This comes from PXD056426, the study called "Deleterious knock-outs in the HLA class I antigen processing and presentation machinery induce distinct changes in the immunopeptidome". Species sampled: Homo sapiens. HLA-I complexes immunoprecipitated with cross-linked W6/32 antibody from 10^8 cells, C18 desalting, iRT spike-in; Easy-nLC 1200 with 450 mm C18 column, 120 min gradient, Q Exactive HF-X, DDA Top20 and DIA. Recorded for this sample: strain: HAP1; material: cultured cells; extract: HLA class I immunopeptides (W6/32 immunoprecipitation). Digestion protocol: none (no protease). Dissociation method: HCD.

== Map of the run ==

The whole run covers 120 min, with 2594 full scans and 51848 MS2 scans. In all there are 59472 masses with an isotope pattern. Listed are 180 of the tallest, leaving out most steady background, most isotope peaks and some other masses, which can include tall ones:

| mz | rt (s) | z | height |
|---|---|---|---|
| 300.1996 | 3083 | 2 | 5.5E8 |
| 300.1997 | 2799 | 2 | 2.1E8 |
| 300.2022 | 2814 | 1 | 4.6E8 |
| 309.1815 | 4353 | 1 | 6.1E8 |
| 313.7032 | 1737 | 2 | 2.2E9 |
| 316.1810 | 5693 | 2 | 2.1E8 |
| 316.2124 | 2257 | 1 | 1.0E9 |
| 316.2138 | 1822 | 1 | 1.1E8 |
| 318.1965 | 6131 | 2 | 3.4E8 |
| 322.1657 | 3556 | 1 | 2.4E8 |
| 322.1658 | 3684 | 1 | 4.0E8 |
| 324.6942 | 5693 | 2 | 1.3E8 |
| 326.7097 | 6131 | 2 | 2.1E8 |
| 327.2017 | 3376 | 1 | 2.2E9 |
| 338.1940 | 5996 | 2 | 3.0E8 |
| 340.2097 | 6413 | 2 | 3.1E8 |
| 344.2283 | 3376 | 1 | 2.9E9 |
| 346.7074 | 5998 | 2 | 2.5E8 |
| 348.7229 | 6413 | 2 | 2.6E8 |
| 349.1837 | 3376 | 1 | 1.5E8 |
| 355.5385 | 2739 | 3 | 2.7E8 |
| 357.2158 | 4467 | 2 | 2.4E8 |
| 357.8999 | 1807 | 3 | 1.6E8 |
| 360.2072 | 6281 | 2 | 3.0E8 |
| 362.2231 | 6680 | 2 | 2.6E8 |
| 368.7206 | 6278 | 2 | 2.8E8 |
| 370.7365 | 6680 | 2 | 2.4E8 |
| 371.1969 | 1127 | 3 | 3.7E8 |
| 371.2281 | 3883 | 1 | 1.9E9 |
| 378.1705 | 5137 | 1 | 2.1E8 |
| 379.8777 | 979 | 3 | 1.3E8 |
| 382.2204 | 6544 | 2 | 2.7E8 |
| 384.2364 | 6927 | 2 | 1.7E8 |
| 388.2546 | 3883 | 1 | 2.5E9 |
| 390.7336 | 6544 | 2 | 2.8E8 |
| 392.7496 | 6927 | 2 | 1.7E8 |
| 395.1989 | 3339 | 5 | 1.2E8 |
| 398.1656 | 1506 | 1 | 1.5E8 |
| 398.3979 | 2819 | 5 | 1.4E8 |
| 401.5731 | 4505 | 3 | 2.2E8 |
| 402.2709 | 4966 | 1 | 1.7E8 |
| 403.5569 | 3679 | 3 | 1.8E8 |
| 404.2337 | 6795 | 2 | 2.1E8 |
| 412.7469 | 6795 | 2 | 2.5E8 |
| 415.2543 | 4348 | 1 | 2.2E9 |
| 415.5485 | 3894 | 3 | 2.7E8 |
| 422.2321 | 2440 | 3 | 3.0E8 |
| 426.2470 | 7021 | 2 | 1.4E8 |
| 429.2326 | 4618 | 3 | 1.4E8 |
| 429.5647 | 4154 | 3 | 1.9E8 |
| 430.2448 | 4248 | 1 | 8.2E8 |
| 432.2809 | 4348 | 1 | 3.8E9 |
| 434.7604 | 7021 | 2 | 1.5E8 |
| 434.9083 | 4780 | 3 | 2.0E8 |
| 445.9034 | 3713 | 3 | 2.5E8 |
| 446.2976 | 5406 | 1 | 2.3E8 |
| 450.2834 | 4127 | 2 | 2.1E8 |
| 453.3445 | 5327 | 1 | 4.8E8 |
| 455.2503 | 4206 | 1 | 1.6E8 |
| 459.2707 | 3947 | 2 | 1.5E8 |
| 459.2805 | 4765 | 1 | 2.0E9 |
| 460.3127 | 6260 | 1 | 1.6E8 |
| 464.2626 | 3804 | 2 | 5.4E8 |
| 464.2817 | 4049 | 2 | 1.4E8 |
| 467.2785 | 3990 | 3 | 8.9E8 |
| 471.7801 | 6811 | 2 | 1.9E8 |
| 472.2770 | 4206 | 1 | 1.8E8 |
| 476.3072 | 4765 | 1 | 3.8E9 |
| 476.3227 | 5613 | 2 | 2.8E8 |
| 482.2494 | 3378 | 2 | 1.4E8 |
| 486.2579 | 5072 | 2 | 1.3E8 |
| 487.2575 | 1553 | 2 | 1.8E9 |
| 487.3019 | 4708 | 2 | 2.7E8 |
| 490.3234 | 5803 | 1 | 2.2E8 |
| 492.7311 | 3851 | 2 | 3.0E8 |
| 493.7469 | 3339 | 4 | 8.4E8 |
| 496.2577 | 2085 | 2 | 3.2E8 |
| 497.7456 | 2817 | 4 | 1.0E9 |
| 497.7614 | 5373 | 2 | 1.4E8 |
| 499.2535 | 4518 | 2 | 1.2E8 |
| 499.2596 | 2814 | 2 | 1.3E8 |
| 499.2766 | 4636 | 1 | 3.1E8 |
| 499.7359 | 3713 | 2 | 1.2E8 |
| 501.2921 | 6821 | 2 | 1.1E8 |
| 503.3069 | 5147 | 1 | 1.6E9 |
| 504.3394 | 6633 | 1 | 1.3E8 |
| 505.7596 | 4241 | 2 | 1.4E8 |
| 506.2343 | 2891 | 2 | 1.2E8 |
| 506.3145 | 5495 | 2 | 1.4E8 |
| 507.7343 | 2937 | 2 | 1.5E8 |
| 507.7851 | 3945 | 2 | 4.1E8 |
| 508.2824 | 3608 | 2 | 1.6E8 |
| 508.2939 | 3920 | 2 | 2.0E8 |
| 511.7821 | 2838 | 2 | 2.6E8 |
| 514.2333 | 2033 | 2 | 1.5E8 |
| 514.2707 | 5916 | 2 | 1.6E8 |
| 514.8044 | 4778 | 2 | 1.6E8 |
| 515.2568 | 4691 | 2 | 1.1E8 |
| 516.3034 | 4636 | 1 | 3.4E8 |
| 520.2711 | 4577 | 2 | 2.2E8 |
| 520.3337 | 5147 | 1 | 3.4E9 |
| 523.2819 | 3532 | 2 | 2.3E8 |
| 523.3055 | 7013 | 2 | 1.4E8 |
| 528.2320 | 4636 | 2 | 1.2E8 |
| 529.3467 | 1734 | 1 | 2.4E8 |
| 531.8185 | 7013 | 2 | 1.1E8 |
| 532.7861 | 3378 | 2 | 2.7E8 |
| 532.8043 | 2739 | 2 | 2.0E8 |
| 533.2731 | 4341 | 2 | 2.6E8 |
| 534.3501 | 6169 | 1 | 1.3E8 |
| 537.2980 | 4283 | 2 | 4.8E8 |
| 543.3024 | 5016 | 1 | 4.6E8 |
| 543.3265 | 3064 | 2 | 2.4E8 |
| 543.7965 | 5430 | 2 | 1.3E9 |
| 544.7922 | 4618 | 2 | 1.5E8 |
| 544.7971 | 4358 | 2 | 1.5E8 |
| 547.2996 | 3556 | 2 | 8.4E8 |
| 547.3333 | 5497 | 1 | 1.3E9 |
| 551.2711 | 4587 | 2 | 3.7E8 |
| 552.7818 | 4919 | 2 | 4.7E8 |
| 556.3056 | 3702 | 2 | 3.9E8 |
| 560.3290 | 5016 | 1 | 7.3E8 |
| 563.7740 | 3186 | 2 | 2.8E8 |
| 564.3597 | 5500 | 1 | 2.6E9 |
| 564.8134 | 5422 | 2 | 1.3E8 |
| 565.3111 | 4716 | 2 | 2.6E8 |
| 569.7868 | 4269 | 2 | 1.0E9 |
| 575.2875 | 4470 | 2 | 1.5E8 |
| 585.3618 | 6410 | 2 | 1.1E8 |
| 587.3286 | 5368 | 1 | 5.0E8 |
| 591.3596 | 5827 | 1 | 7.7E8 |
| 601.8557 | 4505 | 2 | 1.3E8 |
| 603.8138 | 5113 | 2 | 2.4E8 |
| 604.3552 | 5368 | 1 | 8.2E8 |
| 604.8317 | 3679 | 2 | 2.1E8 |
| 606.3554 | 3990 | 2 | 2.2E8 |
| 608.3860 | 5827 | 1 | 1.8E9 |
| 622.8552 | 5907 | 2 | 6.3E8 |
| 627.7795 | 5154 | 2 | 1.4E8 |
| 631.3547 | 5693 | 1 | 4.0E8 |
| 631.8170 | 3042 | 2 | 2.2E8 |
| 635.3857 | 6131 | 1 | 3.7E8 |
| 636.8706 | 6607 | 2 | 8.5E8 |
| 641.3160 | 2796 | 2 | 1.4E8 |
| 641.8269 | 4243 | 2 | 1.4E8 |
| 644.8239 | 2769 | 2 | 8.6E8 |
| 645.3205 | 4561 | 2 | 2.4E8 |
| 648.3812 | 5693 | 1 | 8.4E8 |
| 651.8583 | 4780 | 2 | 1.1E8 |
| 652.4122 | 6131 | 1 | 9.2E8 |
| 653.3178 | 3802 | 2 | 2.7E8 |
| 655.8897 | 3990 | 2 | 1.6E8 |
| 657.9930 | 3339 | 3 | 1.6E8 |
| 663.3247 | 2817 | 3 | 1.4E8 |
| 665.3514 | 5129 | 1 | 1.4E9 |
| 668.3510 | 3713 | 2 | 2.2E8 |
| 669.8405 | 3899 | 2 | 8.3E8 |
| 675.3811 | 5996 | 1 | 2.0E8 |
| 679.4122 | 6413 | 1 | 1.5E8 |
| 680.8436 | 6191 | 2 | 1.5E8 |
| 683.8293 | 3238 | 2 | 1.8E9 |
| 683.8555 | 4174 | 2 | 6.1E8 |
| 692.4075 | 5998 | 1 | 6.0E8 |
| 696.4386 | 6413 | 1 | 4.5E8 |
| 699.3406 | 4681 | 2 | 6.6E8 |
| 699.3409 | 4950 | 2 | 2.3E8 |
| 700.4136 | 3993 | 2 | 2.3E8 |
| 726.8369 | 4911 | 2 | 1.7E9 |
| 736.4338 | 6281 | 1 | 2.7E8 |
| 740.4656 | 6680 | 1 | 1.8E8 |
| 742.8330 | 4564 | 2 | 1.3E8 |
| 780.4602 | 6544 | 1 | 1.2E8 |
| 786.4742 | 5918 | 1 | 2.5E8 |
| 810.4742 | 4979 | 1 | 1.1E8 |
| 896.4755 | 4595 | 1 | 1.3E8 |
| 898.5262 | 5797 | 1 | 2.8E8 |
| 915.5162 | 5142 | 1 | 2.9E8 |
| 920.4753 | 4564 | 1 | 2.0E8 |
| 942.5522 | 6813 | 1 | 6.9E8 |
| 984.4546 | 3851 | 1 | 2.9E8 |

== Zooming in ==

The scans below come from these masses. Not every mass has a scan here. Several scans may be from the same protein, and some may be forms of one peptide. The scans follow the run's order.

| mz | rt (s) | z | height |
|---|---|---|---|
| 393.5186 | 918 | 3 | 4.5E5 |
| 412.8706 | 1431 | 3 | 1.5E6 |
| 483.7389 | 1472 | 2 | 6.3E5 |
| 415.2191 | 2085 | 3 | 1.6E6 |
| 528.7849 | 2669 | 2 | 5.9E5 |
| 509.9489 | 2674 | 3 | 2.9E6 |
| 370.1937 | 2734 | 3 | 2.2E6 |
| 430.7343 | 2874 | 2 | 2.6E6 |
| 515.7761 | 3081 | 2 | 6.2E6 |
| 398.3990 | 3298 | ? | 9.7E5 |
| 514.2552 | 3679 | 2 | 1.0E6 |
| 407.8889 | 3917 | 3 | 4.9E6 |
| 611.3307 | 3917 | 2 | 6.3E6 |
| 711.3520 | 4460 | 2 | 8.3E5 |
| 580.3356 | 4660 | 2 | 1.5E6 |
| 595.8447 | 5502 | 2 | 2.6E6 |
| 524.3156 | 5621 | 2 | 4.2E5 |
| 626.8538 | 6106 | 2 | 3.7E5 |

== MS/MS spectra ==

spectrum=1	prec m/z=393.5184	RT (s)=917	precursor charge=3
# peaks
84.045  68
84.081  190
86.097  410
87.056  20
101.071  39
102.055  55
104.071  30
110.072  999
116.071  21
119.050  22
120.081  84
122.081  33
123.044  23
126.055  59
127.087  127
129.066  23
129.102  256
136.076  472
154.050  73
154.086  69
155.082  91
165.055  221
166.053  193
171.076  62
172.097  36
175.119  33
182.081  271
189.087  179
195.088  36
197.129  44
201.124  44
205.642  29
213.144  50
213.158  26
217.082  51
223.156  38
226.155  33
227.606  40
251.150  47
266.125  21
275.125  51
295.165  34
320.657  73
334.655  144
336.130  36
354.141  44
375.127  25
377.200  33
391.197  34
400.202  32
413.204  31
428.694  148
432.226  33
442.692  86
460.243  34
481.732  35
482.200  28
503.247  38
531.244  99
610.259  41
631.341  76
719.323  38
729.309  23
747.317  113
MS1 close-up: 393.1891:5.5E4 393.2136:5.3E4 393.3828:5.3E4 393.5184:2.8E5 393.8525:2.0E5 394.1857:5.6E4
What each peak is:
m/z 182.081: y1 +Y
m/z 295.165: y2 +I
m/z 432.226: y3 +H
m/z 413.204: y7^2
m/z 481.732: y8^2 +H
m/z 217.082: b2 +SE
m/z 354.141: b3 +H
m/z 482.200: b5 +GA
m/z 610.259: b6 +Q
m/z 747.317: b7 +H
m/z 442.692: b8^2 +H
m/z 336.130: b3-H2O
m/z 729.309: b7-H2O
m/z 189.087: a2
m/z 719.323: a7
m/z 129.066: internal GA
m/z 195.088: internal HG
m/z 223.156: internal HI-CO
m/z 251.150: internal HI
m/z 266.125: internal QH
m/z 275.125: internal HH
m/z 84.045: imm(E-H2O)
m/z 86.097: imm(L/I)
m/z 101.071: imm(Q)
m/z 102.055: imm(E)
m/z 110.072: imm(H)
m/z 136.076: imm(Y)
Candidates, best first:
  SEHGAQHHIY [0.99]

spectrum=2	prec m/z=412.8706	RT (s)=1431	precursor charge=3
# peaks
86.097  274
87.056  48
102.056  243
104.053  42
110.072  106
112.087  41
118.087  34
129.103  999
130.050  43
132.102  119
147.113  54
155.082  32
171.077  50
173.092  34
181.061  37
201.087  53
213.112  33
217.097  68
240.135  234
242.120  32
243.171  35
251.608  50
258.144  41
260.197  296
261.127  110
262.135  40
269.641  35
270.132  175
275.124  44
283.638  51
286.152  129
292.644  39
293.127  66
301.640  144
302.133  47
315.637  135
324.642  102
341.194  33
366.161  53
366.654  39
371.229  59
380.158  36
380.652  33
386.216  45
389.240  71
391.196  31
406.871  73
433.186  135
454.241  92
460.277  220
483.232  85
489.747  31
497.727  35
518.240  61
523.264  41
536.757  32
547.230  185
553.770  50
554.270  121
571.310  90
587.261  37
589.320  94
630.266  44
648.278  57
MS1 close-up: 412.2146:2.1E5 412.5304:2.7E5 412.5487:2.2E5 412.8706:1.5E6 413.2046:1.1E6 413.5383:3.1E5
What each peak is:
m/z 132.102: y1 +L
m/z 260.197: y2 +K
m/z 389.240: y3 +E
m/z 460.277: y4 +A
m/z 589.320: y5 +E
m/z 286.152: b2 +RE
m/z 433.186: b3 +M(ox)
m/z 217.097: b3^2
m/z 547.230: b4 +N
m/z 648.278: b5 +T
m/z 324.642: b5^2
m/z 243.171: y2-NH3
m/z 371.229: y3-H2O
m/z 571.310: y5-H2O
m/z 483.232: b4-CH4SO
m/z 630.266: b5-H2O
m/z 315.637: b5-H2O^2
m/z 380.158: b6-H2O^2
m/z 380.652: b6-NH3^2
m/z 302.133: internal TEA
m/z 86.097: imm(L/I)
m/z 87.056: imm(N)
m/z 102.056: imm(E)
m/z 104.053: imm(M)
m/z 112.087: imm(R-NH3)
Candidates, best first:
  REM(ox)NTEAEKL [0.99]

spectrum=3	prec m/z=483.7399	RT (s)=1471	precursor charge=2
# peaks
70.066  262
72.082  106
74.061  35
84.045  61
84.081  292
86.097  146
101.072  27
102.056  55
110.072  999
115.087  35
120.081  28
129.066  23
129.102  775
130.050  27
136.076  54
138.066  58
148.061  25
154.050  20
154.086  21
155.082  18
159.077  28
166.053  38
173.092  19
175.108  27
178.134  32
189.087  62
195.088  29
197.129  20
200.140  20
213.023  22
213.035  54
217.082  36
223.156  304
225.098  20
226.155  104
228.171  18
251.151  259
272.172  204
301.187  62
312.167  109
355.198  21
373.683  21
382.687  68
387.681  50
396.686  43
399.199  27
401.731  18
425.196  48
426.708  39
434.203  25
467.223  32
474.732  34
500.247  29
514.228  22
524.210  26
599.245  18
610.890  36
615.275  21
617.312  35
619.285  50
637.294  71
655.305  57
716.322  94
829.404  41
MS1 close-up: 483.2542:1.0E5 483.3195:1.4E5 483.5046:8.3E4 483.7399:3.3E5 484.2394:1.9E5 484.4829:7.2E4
What each peak is:
m/z 175.108: y2 +GV
m/z 312.167: y3 +H
m/z 399.199: y4 +S
m/z 500.247: y5 +T
m/z 615.275: y6 +D
m/z 716.322: y7 +T
m/z 829.404: y8 +L
m/z 251.151: b2 +HL
m/z 467.223: b4 +TD
m/z 655.305: b6 +TS
m/z 396.686: b7^2 +H
m/z 425.196: b8^2 +G
m/z 637.294: b6-H2O
m/z 387.681: b7-H2O^2
m/z 223.156: a2
m/z 474.732: prec-H2O^2
m/z 189.087: internal TS
m/z 195.088: internal HG
m/z 217.082: internal TD
m/z 225.098: internal SH
m/z 72.082: imm(V)
m/z 74.061: imm(T)
m/z 86.097: imm(L/I)
m/z 110.072: imm(H)
Candidates, best first:
  HLTDTSHGV [0.99]

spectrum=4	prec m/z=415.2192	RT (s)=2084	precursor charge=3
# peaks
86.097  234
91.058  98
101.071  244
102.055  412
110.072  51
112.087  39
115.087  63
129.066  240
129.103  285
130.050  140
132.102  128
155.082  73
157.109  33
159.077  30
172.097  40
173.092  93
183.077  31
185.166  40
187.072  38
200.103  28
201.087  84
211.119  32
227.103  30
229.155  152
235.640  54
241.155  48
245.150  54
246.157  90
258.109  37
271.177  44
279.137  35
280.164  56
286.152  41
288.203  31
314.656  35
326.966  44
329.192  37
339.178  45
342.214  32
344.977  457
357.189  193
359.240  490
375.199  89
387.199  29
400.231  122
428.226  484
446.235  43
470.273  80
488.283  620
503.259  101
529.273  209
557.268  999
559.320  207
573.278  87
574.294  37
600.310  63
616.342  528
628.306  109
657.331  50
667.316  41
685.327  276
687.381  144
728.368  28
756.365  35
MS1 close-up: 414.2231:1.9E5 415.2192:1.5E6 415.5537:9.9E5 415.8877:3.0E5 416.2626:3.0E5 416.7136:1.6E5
What each peak is:
m/z 132.102: y1 +L
m/z 288.203: y2 +R
m/z 359.240: y3 +A
m/z 488.283: y4 +E
m/z 559.320: y5 +A
m/z 280.164: y5^2
m/z 616.342: y6 +G
m/z 687.381: y7 +A
m/z 286.152: b2 +RE
m/z 357.189: b3 +A
m/z 428.226: b4 +A
m/z 557.268: b5 +E
m/z 279.137: b5^2
m/z 628.306: b6 +A
m/z 314.656: b6^2
m/z 685.327: b7 +G
m/z 756.365: b8 +A
m/z 271.177: y2-NH3
m/z 342.214: y3-NH3
m/z 470.273: y4-H2O
m/z 235.640: y4-H2O^2
m/z 339.178: b3-H2O
m/z 667.316: b7-H2O
m/z 329.192: a3
m/z 400.231: a4
m/z 529.273: a5
m/z 600.310: a6
m/z 657.331: a7
m/z 728.368: a8
m/z 101.071: internal AG-CO
m/z 129.066: internal AG
m/z 173.092: internal EA-CO
m/z 183.077: internal EA-H2O
m/z 200.103: internal AGA
m/z 201.087: internal EA
m/z 258.109: internal EAG
m/z 86.097: imm(L/I)
m/z 102.055: imm(E)
m/z 112.087: imm(R-NH3)
Candidates, best first:
  REAAEAGAEARL [0.99]

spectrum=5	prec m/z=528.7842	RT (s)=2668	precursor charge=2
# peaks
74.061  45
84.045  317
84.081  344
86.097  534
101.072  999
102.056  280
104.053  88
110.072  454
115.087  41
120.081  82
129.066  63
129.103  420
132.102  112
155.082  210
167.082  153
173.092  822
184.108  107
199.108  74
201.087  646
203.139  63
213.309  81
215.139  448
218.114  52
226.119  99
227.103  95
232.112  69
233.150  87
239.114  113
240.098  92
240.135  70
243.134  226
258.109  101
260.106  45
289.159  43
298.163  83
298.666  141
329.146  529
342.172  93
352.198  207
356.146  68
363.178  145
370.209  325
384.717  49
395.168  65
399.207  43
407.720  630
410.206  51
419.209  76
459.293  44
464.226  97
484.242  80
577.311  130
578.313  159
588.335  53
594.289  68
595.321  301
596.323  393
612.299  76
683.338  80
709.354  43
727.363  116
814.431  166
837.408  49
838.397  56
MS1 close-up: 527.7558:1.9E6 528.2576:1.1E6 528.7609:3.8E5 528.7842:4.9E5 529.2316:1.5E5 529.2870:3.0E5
What each peak is:
m/z 132.102: y1 +L
m/z 203.139: y2 +A
m/z 459.293: y4 +KQ
m/z 588.335: y5 +E
m/z 814.431: y7 +PE
m/z 407.720: y7^2
m/z 243.134: b2 +LE
m/z 399.207: y7-NH3^2
m/z 837.408: b7-NH3
m/z 215.139: a2
m/z 356.146: internal EPE
m/z 484.242: internal PEEK
m/z 612.299: internal PEEKQ
m/z 683.338: internal PEEKQA
m/z 84.045: imm(E-H2O)
m/z 84.081: imm(K-NH3)
m/z 86.097: imm(L/I)
m/z 101.072: imm(Q)
m/z 102.056: imm(E)
Candidates, best first:
  LEPEEKQAL [0.98]

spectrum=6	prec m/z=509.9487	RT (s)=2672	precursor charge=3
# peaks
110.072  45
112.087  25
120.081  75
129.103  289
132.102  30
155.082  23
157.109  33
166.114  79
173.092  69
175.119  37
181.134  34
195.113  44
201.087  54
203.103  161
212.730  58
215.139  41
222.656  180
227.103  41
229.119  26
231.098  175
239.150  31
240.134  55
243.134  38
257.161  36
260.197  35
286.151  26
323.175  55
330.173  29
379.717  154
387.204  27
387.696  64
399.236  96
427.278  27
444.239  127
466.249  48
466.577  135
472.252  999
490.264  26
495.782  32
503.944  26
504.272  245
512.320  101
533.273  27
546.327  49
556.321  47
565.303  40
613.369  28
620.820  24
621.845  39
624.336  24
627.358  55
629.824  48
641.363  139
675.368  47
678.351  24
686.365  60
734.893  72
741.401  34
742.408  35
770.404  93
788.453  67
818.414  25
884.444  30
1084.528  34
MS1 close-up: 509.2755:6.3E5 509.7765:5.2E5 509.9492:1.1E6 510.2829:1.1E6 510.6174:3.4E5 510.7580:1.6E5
What each peak is:
m/z 132.102: y1 +L
m/z 222.656: y3^2 +RR
m/z 379.717: y6^2 +NAE
m/z 444.239: y7^2 +E
m/z 565.303: y9^2 +LE
m/z 621.845: y10^2 +I
m/z 686.365: y11^2 +E
m/z 286.151: b2 +RE
m/z 399.236: b3 +I
m/z 512.320: b4 +L
m/z 641.363: b5 +E
m/z 770.404: b6 +E
m/z 884.444: b7 +N
m/z 1084.528: b9 +AE
m/z 620.820: b10^2 +R
m/z 427.278: y3-NH3
m/z 556.321: y4-NH3
m/z 627.358: y5-NH3
m/z 741.401: y6-NH3
m/z 624.336: b5-NH3
m/z 613.369: a5
m/z 742.408: a6
m/z 503.944: prec-H2O^3
m/z 504.272: prec-NH3^3
m/z 112.087: imm(R-NH3)
Candidates, best first:
  REILEENAERRL [0.99]

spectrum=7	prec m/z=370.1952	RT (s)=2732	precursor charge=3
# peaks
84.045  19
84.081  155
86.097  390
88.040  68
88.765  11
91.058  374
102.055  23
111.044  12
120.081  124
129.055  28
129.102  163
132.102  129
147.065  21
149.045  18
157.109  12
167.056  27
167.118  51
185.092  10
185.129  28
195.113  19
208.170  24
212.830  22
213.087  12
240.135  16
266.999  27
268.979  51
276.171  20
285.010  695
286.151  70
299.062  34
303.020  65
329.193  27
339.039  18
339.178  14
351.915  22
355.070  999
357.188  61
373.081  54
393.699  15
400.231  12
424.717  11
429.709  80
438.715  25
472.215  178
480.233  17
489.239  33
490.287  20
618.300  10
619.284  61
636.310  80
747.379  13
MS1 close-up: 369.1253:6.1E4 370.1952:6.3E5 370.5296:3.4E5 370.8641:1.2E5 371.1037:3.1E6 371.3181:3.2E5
What each peak is:
m/z 132.102: y1 +L
m/z 490.287: y4 +KET
m/z 286.151: b2 +RE
m/z 357.188: b3 +A
m/z 472.215: b4 +D
m/z 619.284: b5 +F
m/z 747.379: b6 +K
m/z 438.715: b7^2 +E
m/z 489.239: b8^2 +T
m/z 339.178: b3-H2O
m/z 429.709: b7-H2O^2
m/z 480.233: b8-H2O^2
m/z 329.193: a3
m/z 84.045: imm(E-H2O)
m/z 84.081: imm(K-NH3)
m/z 86.097: imm(L/I)
m/z 88.040: imm(D)
m/z 102.055: imm(E)
m/z 120.081: imm(F)
Candidates, best first:
  READFKETL [0.99]

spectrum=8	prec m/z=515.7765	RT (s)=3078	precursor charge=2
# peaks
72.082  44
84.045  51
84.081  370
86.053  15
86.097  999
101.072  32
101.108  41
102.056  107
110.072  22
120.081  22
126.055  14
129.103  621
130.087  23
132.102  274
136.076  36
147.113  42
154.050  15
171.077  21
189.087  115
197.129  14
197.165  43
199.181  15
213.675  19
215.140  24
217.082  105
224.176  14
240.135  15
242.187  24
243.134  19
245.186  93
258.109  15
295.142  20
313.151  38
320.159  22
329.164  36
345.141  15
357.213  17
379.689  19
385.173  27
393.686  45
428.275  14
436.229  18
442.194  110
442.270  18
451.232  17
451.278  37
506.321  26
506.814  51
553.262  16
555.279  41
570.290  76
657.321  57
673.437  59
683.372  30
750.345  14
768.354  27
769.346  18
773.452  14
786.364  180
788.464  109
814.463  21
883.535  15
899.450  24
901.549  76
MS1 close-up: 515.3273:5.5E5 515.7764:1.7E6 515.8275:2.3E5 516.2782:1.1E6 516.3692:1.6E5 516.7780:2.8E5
What each peak is:
m/z 132.102: y1 +L
m/z 245.186: y2 +L
m/z 814.463: y7
m/z 217.082: b2 +SE
m/z 657.321: b6
m/z 329.164: b6^2
m/z 786.364: b7 +E
m/z 393.686: b7^2
m/z 899.450: b8 +L
m/z 320.159: b6-H2O^2
m/z 768.354: b7-H2O
m/z 385.173: b7-NH3^2
m/z 189.087: a2
m/z 215.140: internal EL-CO
m/z 243.134: internal EL
m/z 258.109: internal QE
m/z 295.142: internal PSQ-H2O
m/z 313.151: internal PSQ
m/z 345.141: internal SQE
m/z 442.194: internal PSQE
m/z 555.279: internal PSQEL
m/z 84.045: imm(E-H2O)
m/z 84.081: imm(K-NH3)
m/z 86.097: imm(L/I)
m/z 101.072: imm(Q)
m/z 101.108: imm(K)
m/z 102.056: imm(E)
Candidates, best first:
  SEKPSQELL [0.95]

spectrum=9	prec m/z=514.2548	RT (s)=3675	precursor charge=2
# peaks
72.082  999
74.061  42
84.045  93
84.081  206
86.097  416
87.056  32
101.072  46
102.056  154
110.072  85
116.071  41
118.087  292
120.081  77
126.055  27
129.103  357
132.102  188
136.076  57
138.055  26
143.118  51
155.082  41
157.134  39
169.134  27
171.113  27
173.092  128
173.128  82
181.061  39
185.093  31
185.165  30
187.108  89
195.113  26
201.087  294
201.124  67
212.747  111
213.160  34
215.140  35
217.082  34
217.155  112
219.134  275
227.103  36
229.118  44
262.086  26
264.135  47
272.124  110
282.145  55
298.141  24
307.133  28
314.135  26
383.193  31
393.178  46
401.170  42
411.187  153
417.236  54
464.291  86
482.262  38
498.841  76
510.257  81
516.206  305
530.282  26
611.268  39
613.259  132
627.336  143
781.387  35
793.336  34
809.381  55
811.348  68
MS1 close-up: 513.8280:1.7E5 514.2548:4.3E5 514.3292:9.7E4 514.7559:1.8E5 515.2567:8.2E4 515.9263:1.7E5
What each peak is:
m/z 118.087: y1 +V
m/z 217.155: y2 +V
m/z 530.282: y5 +PSE
m/z 627.336: y6 +P
m/z 201.087: b2 +AE
m/z 272.124: b3 +A
m/z 401.170: b4 +E
m/z 811.348: b8
m/z 793.336: b8-H2O
m/z 173.092: a2
m/z 264.135: internal PPS-H2O
m/z 282.145: internal PPS
m/z 298.141: internal AEP
m/z 314.135: internal PSE
m/z 411.187: internal EPPS
m/z 510.257: internal PPSEV
m/z 72.082: imm(V)
m/z 84.045: imm(E-H2O)
m/z 102.056: imm(E)
Candidates, best first:
  AEAEPPSEVV [0.99]

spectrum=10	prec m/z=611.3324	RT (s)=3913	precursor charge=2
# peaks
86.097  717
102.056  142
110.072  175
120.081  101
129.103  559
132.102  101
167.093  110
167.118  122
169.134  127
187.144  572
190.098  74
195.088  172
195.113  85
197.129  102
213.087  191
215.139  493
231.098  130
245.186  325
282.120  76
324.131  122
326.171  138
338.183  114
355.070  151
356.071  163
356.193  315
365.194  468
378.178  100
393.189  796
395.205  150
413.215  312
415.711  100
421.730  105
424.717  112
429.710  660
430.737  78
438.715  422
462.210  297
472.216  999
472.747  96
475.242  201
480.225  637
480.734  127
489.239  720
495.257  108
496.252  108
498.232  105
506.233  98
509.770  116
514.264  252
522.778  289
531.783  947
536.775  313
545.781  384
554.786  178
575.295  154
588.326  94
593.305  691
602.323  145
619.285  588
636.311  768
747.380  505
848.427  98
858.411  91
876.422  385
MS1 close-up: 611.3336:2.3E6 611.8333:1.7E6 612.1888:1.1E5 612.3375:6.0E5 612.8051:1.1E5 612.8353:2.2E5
Compared with scan 7, this peptide measures about 113.09 Da heavier. Shared peaks include scan 7's b4, b5, b6, b7^2, b8^2 and y1.
What each peak is:
m/z 132.102: y1 +L
m/z 245.186: y2 +L
m/z 472.216: b4
m/z 619.285: b5 +F
m/z 747.380: b6 +K
m/z 876.422: b7 +E
m/z 438.715: b7^2
m/z 489.239: b8^2 +T
m/z 545.781: b9^2 +L
m/z 858.411: b7-H2O
m/z 429.710: b7-H2O^2
m/z 536.775: b9-H2O^2
m/z 848.427: a7
m/z 602.323: prec-H2O^2
m/z 187.144: internal TL-CO
m/z 197.129: internal TL-H2O
m/z 213.087: internal ET-H2O
m/z 215.139: internal TL
m/z 231.098: internal ET
m/z 86.097: imm(L/I)
m/z 102.056: imm(E)
m/z 120.081: imm(F)
Candidates, best first:
  READFKETLL [0.99]

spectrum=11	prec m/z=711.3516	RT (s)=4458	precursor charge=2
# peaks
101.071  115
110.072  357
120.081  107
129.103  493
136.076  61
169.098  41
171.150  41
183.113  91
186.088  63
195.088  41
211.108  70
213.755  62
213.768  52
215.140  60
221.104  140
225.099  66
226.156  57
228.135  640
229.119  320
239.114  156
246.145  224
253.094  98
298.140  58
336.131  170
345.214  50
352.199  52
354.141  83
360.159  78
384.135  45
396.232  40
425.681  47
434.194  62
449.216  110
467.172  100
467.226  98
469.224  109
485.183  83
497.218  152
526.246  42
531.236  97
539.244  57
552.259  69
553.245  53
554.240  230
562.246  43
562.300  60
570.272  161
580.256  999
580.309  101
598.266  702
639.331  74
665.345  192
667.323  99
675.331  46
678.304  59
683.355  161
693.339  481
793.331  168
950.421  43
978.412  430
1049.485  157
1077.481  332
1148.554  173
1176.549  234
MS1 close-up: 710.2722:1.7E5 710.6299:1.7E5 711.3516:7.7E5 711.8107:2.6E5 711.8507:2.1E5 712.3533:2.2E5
What each peak is:
m/z 246.145: y2 +QV
m/z 345.214: y3 +V
m/z 531.236: b4
m/z 678.304: b5 +F
m/z 793.331: b6 +D
m/z 425.681: b7^2 +G
m/z 978.412: b8 +Q
m/z 1077.481: b9 +V
m/z 539.244: b9^2
m/z 1176.549: b10 +V
m/z 228.135: y2-H2O
m/z 229.119: y2-NH3
m/z 950.421: a8
m/z 1049.485: a9
m/z 1148.554: a10
m/z 101.071: imm(Q)
m/z 120.081: imm(F)
Candidates, best first:
  RMQDFDGQVVQV [0.99]

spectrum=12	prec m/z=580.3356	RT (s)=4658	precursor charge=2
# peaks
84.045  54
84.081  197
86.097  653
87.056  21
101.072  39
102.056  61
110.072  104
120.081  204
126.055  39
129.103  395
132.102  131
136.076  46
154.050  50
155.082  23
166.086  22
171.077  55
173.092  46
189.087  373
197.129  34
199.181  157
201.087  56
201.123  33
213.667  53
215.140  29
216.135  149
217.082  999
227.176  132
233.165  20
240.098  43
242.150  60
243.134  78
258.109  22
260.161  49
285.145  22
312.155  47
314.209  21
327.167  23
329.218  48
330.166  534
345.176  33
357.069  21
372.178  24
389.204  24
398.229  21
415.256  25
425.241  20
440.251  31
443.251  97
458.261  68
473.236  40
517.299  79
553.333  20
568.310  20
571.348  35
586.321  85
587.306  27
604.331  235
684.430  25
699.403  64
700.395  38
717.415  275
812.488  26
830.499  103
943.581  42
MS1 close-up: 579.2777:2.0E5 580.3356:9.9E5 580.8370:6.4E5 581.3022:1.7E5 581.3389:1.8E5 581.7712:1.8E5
What each peak is:
m/z 132.102: y1 +L
m/z 260.161: y2 +Q
m/z 389.204: y3 +E
m/z 517.299: y4 +K
m/z 604.331: y5 +S
m/z 717.415: y6 +L
m/z 830.499: y7 +L
m/z 943.581: y8 +L
m/z 217.082: b2 +SE
m/z 330.166: b3 +L
m/z 443.251: b4 +L
m/z 242.150: y2-H2O
m/z 243.134: y2-NH3
m/z 372.178: y3-NH3
m/z 586.321: y5-H2O
m/z 587.306: y5-NH3
m/z 699.403: y6-H2O
m/z 700.395: y6-NH3
m/z 812.488: y7-H2O
m/z 312.155: b3-H2O
m/z 425.241: b4-H2O
m/z 189.087: a2
m/z 415.256: a4
m/z 199.181: internal LL-CO
m/z 201.123: internal LS
m/z 216.135: internal SK
m/z 227.176: internal LL
m/z 240.098: internal EQ-H2O
m/z 258.109: internal EQ
m/z 314.209: internal LLS
m/z 327.167: internal SKE-H2O
m/z 329.218: internal LSK
m/z 345.176: internal SKE
m/z 458.261: internal LSKE
m/z 473.236: internal SKEQ
m/z 84.045: imm(E-H2O)
m/z 84.081: imm(K-NH3)
m/z 86.097: imm(L/I)
m/z 101.072: imm(Q)
m/z 102.056: imm(E)
Candidates, best first:
  SELLLSKEQL [0.90]
  SELILSKEQL [0.10]
The I/L forms fit the peaks equally well.

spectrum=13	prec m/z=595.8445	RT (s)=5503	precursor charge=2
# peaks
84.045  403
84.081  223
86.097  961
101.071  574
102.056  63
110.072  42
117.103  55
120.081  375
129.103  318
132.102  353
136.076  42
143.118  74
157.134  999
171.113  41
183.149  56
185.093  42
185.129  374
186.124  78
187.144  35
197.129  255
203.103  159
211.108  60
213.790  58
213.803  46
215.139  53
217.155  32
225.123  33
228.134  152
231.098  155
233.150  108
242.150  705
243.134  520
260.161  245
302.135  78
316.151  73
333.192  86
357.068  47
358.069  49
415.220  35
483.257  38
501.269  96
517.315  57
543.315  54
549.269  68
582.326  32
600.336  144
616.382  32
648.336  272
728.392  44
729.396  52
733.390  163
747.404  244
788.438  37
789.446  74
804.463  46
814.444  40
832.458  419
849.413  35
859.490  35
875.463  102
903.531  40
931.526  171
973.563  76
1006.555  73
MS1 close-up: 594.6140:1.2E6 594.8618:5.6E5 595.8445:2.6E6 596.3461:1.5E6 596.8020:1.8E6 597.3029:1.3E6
What each peak is:
m/z 132.102: y1 +I
m/z 260.161: y2 +Q
m/z 859.490: y8
m/z 1006.555: y9 +F
m/z 185.129: b2 +AL
m/z 517.315: b5 +FGK
m/z 733.390: b7 +TD
m/z 832.458: b8 +V
m/z 931.526: b9 +V
m/z 242.150: y2-H2O
m/z 243.134: y2-NH3
m/z 814.444: b8-H2O
m/z 157.134: a2
m/z 804.463: a8
m/z 903.531: a9
m/z 186.124: internal GK
m/z 228.134: internal VQ
m/z 316.151: internal TDV
m/z 333.192: internal FGK
m/z 415.220: internal TDVV
m/z 84.045: imm(Q-NH3)
m/z 84.081: imm(K-NH3)
m/z 86.097: imm(L/I)
m/z 101.071: imm(Q)
m/z 120.081: imm(F)
Candidates, best first:
  ALFGKTDVVQI [0.99]

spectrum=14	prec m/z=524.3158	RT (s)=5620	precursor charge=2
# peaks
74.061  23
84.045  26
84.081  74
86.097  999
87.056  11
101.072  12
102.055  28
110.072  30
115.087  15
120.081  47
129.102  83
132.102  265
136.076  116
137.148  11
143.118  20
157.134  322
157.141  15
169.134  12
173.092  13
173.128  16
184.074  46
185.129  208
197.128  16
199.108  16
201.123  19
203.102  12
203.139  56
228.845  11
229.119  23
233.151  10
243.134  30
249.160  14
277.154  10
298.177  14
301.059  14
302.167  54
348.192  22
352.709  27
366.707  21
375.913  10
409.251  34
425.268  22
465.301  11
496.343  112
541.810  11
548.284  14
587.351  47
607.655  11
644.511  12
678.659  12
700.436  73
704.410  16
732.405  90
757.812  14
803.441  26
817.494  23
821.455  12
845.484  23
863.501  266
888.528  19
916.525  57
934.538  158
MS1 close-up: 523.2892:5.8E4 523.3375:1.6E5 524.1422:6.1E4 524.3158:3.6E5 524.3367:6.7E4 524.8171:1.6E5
What each peak is:
m/z 132.102: y1 +L
m/z 203.139: y2 +A
m/z 587.351: y5 +RDL
m/z 700.436: y6 +I
m/z 863.501: y7 +Y
m/z 934.538: y8 +A
m/z 185.129: b2 +IA
m/z 348.192: b3 +Y
m/z 732.405: b6 +IRD
m/z 366.707: b6^2
m/z 845.484: b7 +L
m/z 916.525: b8 +A
m/z 157.134: a2
m/z 704.410: a6
m/z 817.494: a7
m/z 888.528: a8
m/z 201.123: internal DL-CO
m/z 229.119: internal DL
m/z 249.160: internal YI-CO
m/z 277.154: internal YI
m/z 548.284: internal YIRD
m/z 86.097: imm(L/I)
m/z 136.076: imm(Y)
Candidates, best first:
  IAYIRDLAL [0.99]

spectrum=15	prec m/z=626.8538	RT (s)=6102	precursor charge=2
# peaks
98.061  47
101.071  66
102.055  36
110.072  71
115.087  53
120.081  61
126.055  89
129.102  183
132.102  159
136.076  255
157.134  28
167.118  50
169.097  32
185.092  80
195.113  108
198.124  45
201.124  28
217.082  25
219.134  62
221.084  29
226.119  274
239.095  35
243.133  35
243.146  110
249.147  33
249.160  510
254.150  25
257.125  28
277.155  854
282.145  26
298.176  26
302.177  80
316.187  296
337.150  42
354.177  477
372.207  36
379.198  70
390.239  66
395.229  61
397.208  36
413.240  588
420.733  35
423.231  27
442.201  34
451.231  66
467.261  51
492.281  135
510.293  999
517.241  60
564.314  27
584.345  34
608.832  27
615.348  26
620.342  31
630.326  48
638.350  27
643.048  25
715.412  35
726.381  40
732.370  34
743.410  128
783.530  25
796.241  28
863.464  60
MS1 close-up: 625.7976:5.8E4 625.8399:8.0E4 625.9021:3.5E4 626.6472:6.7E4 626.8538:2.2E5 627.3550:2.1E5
What each peak is:
m/z 132.102: y1 +L
m/z 219.134: y2 +S
m/z 316.187: y3 +P
m/z 413.240: y4 +P
m/z 510.293: y5 +P
m/z 638.350: y6 +Q
m/z 863.464: y8 +PQ
m/z 277.155: b2 +YL
m/z 390.239: b3 +L
m/z 615.348: b5 +PQ
m/z 743.410: b6 +Q
m/z 201.124: y2-H2O
m/z 298.176: y3-H2O
m/z 395.229: y4-H2O
m/z 492.281: y5-H2O
m/z 620.342: y6-H2O
m/z 726.381: b6-NH3
m/z 249.160: a2
m/z 715.412: a6
m/z 167.118: internal PP-CO
m/z 185.092: internal PS
m/z 195.113: internal PP
m/z 198.124: internal PQ-CO
m/z 226.119: internal PQ
m/z 257.125: internal QQ
m/z 282.145: internal PPS
m/z 354.177: internal PQQ
m/z 379.198: internal PPPS
m/z 451.231: internal PQQP
m/z 467.261: internal LPQQ
m/z 101.071: imm(Q)
m/z 136.076: imm(Y)
Candidates, best first:
  YLLPQQPPPSL [0.99]

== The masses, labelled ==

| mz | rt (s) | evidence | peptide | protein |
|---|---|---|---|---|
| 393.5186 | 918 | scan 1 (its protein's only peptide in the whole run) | SEHGAQHHIY | TEAD4 (or a close relative) (rests on one peptide) |
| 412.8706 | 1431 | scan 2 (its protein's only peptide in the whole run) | REM(ox)NTEAEKL | LIN9 (rests on one peptide) |
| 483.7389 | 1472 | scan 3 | HLTDTSHGV | INTS4 |
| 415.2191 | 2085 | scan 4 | REAAEAGAEARL | SCRIB |
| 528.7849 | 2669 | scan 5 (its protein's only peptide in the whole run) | LEPEEKQAL | HIRIP3 (rests on one peptide) |
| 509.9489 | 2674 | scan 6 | REILEENAERRL | KIF20B |
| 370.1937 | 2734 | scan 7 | READFKETL | KIF20B |
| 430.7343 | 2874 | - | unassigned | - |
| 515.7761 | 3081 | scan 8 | SEKPSQELL | AKAP9 |
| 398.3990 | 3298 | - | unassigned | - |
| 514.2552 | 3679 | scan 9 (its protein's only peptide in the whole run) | AEAEPPSEVV | EXOSC9 (rests on one peptide) |
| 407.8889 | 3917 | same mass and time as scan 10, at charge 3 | READFKETLL | KIF20B |
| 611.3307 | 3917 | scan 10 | READFKETLL | KIF20B |
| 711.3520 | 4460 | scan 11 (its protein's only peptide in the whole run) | RMQDFDGQVVQV | RCC1L (rests on one peptide) |
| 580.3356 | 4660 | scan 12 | SELLLSKEQL | AKAP9 (or a close relative) |
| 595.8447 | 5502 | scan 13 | ALFGKTDVVQI | ANKS1A |
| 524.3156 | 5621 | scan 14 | IAYIRDLAL | AGPS |
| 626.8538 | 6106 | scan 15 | YLLPQQPPPSL | SCRIB |

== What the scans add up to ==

- Scans 4 and 15: 2 peptides of Protein scribble homolog (SCRIB, Q14160). These scans cover residues 414-424 and 1405-1416 of its 1655 residues.
- Scans 6, 7 and 10: 3 peptides of Kinesin-like protein KIF20B (KIF20B, Q96Q89). These scans cover residues 616-625 and 628-639 of its 1820 residues.
- Scans 8 and 12: 2 peptides of A-kinase anchor protein 9 (AKAP9, Q99996). These scans cover residues 2126-2135 and 3114-3122 of its 3907 residues. 1 of the peptides could also come from a close relative.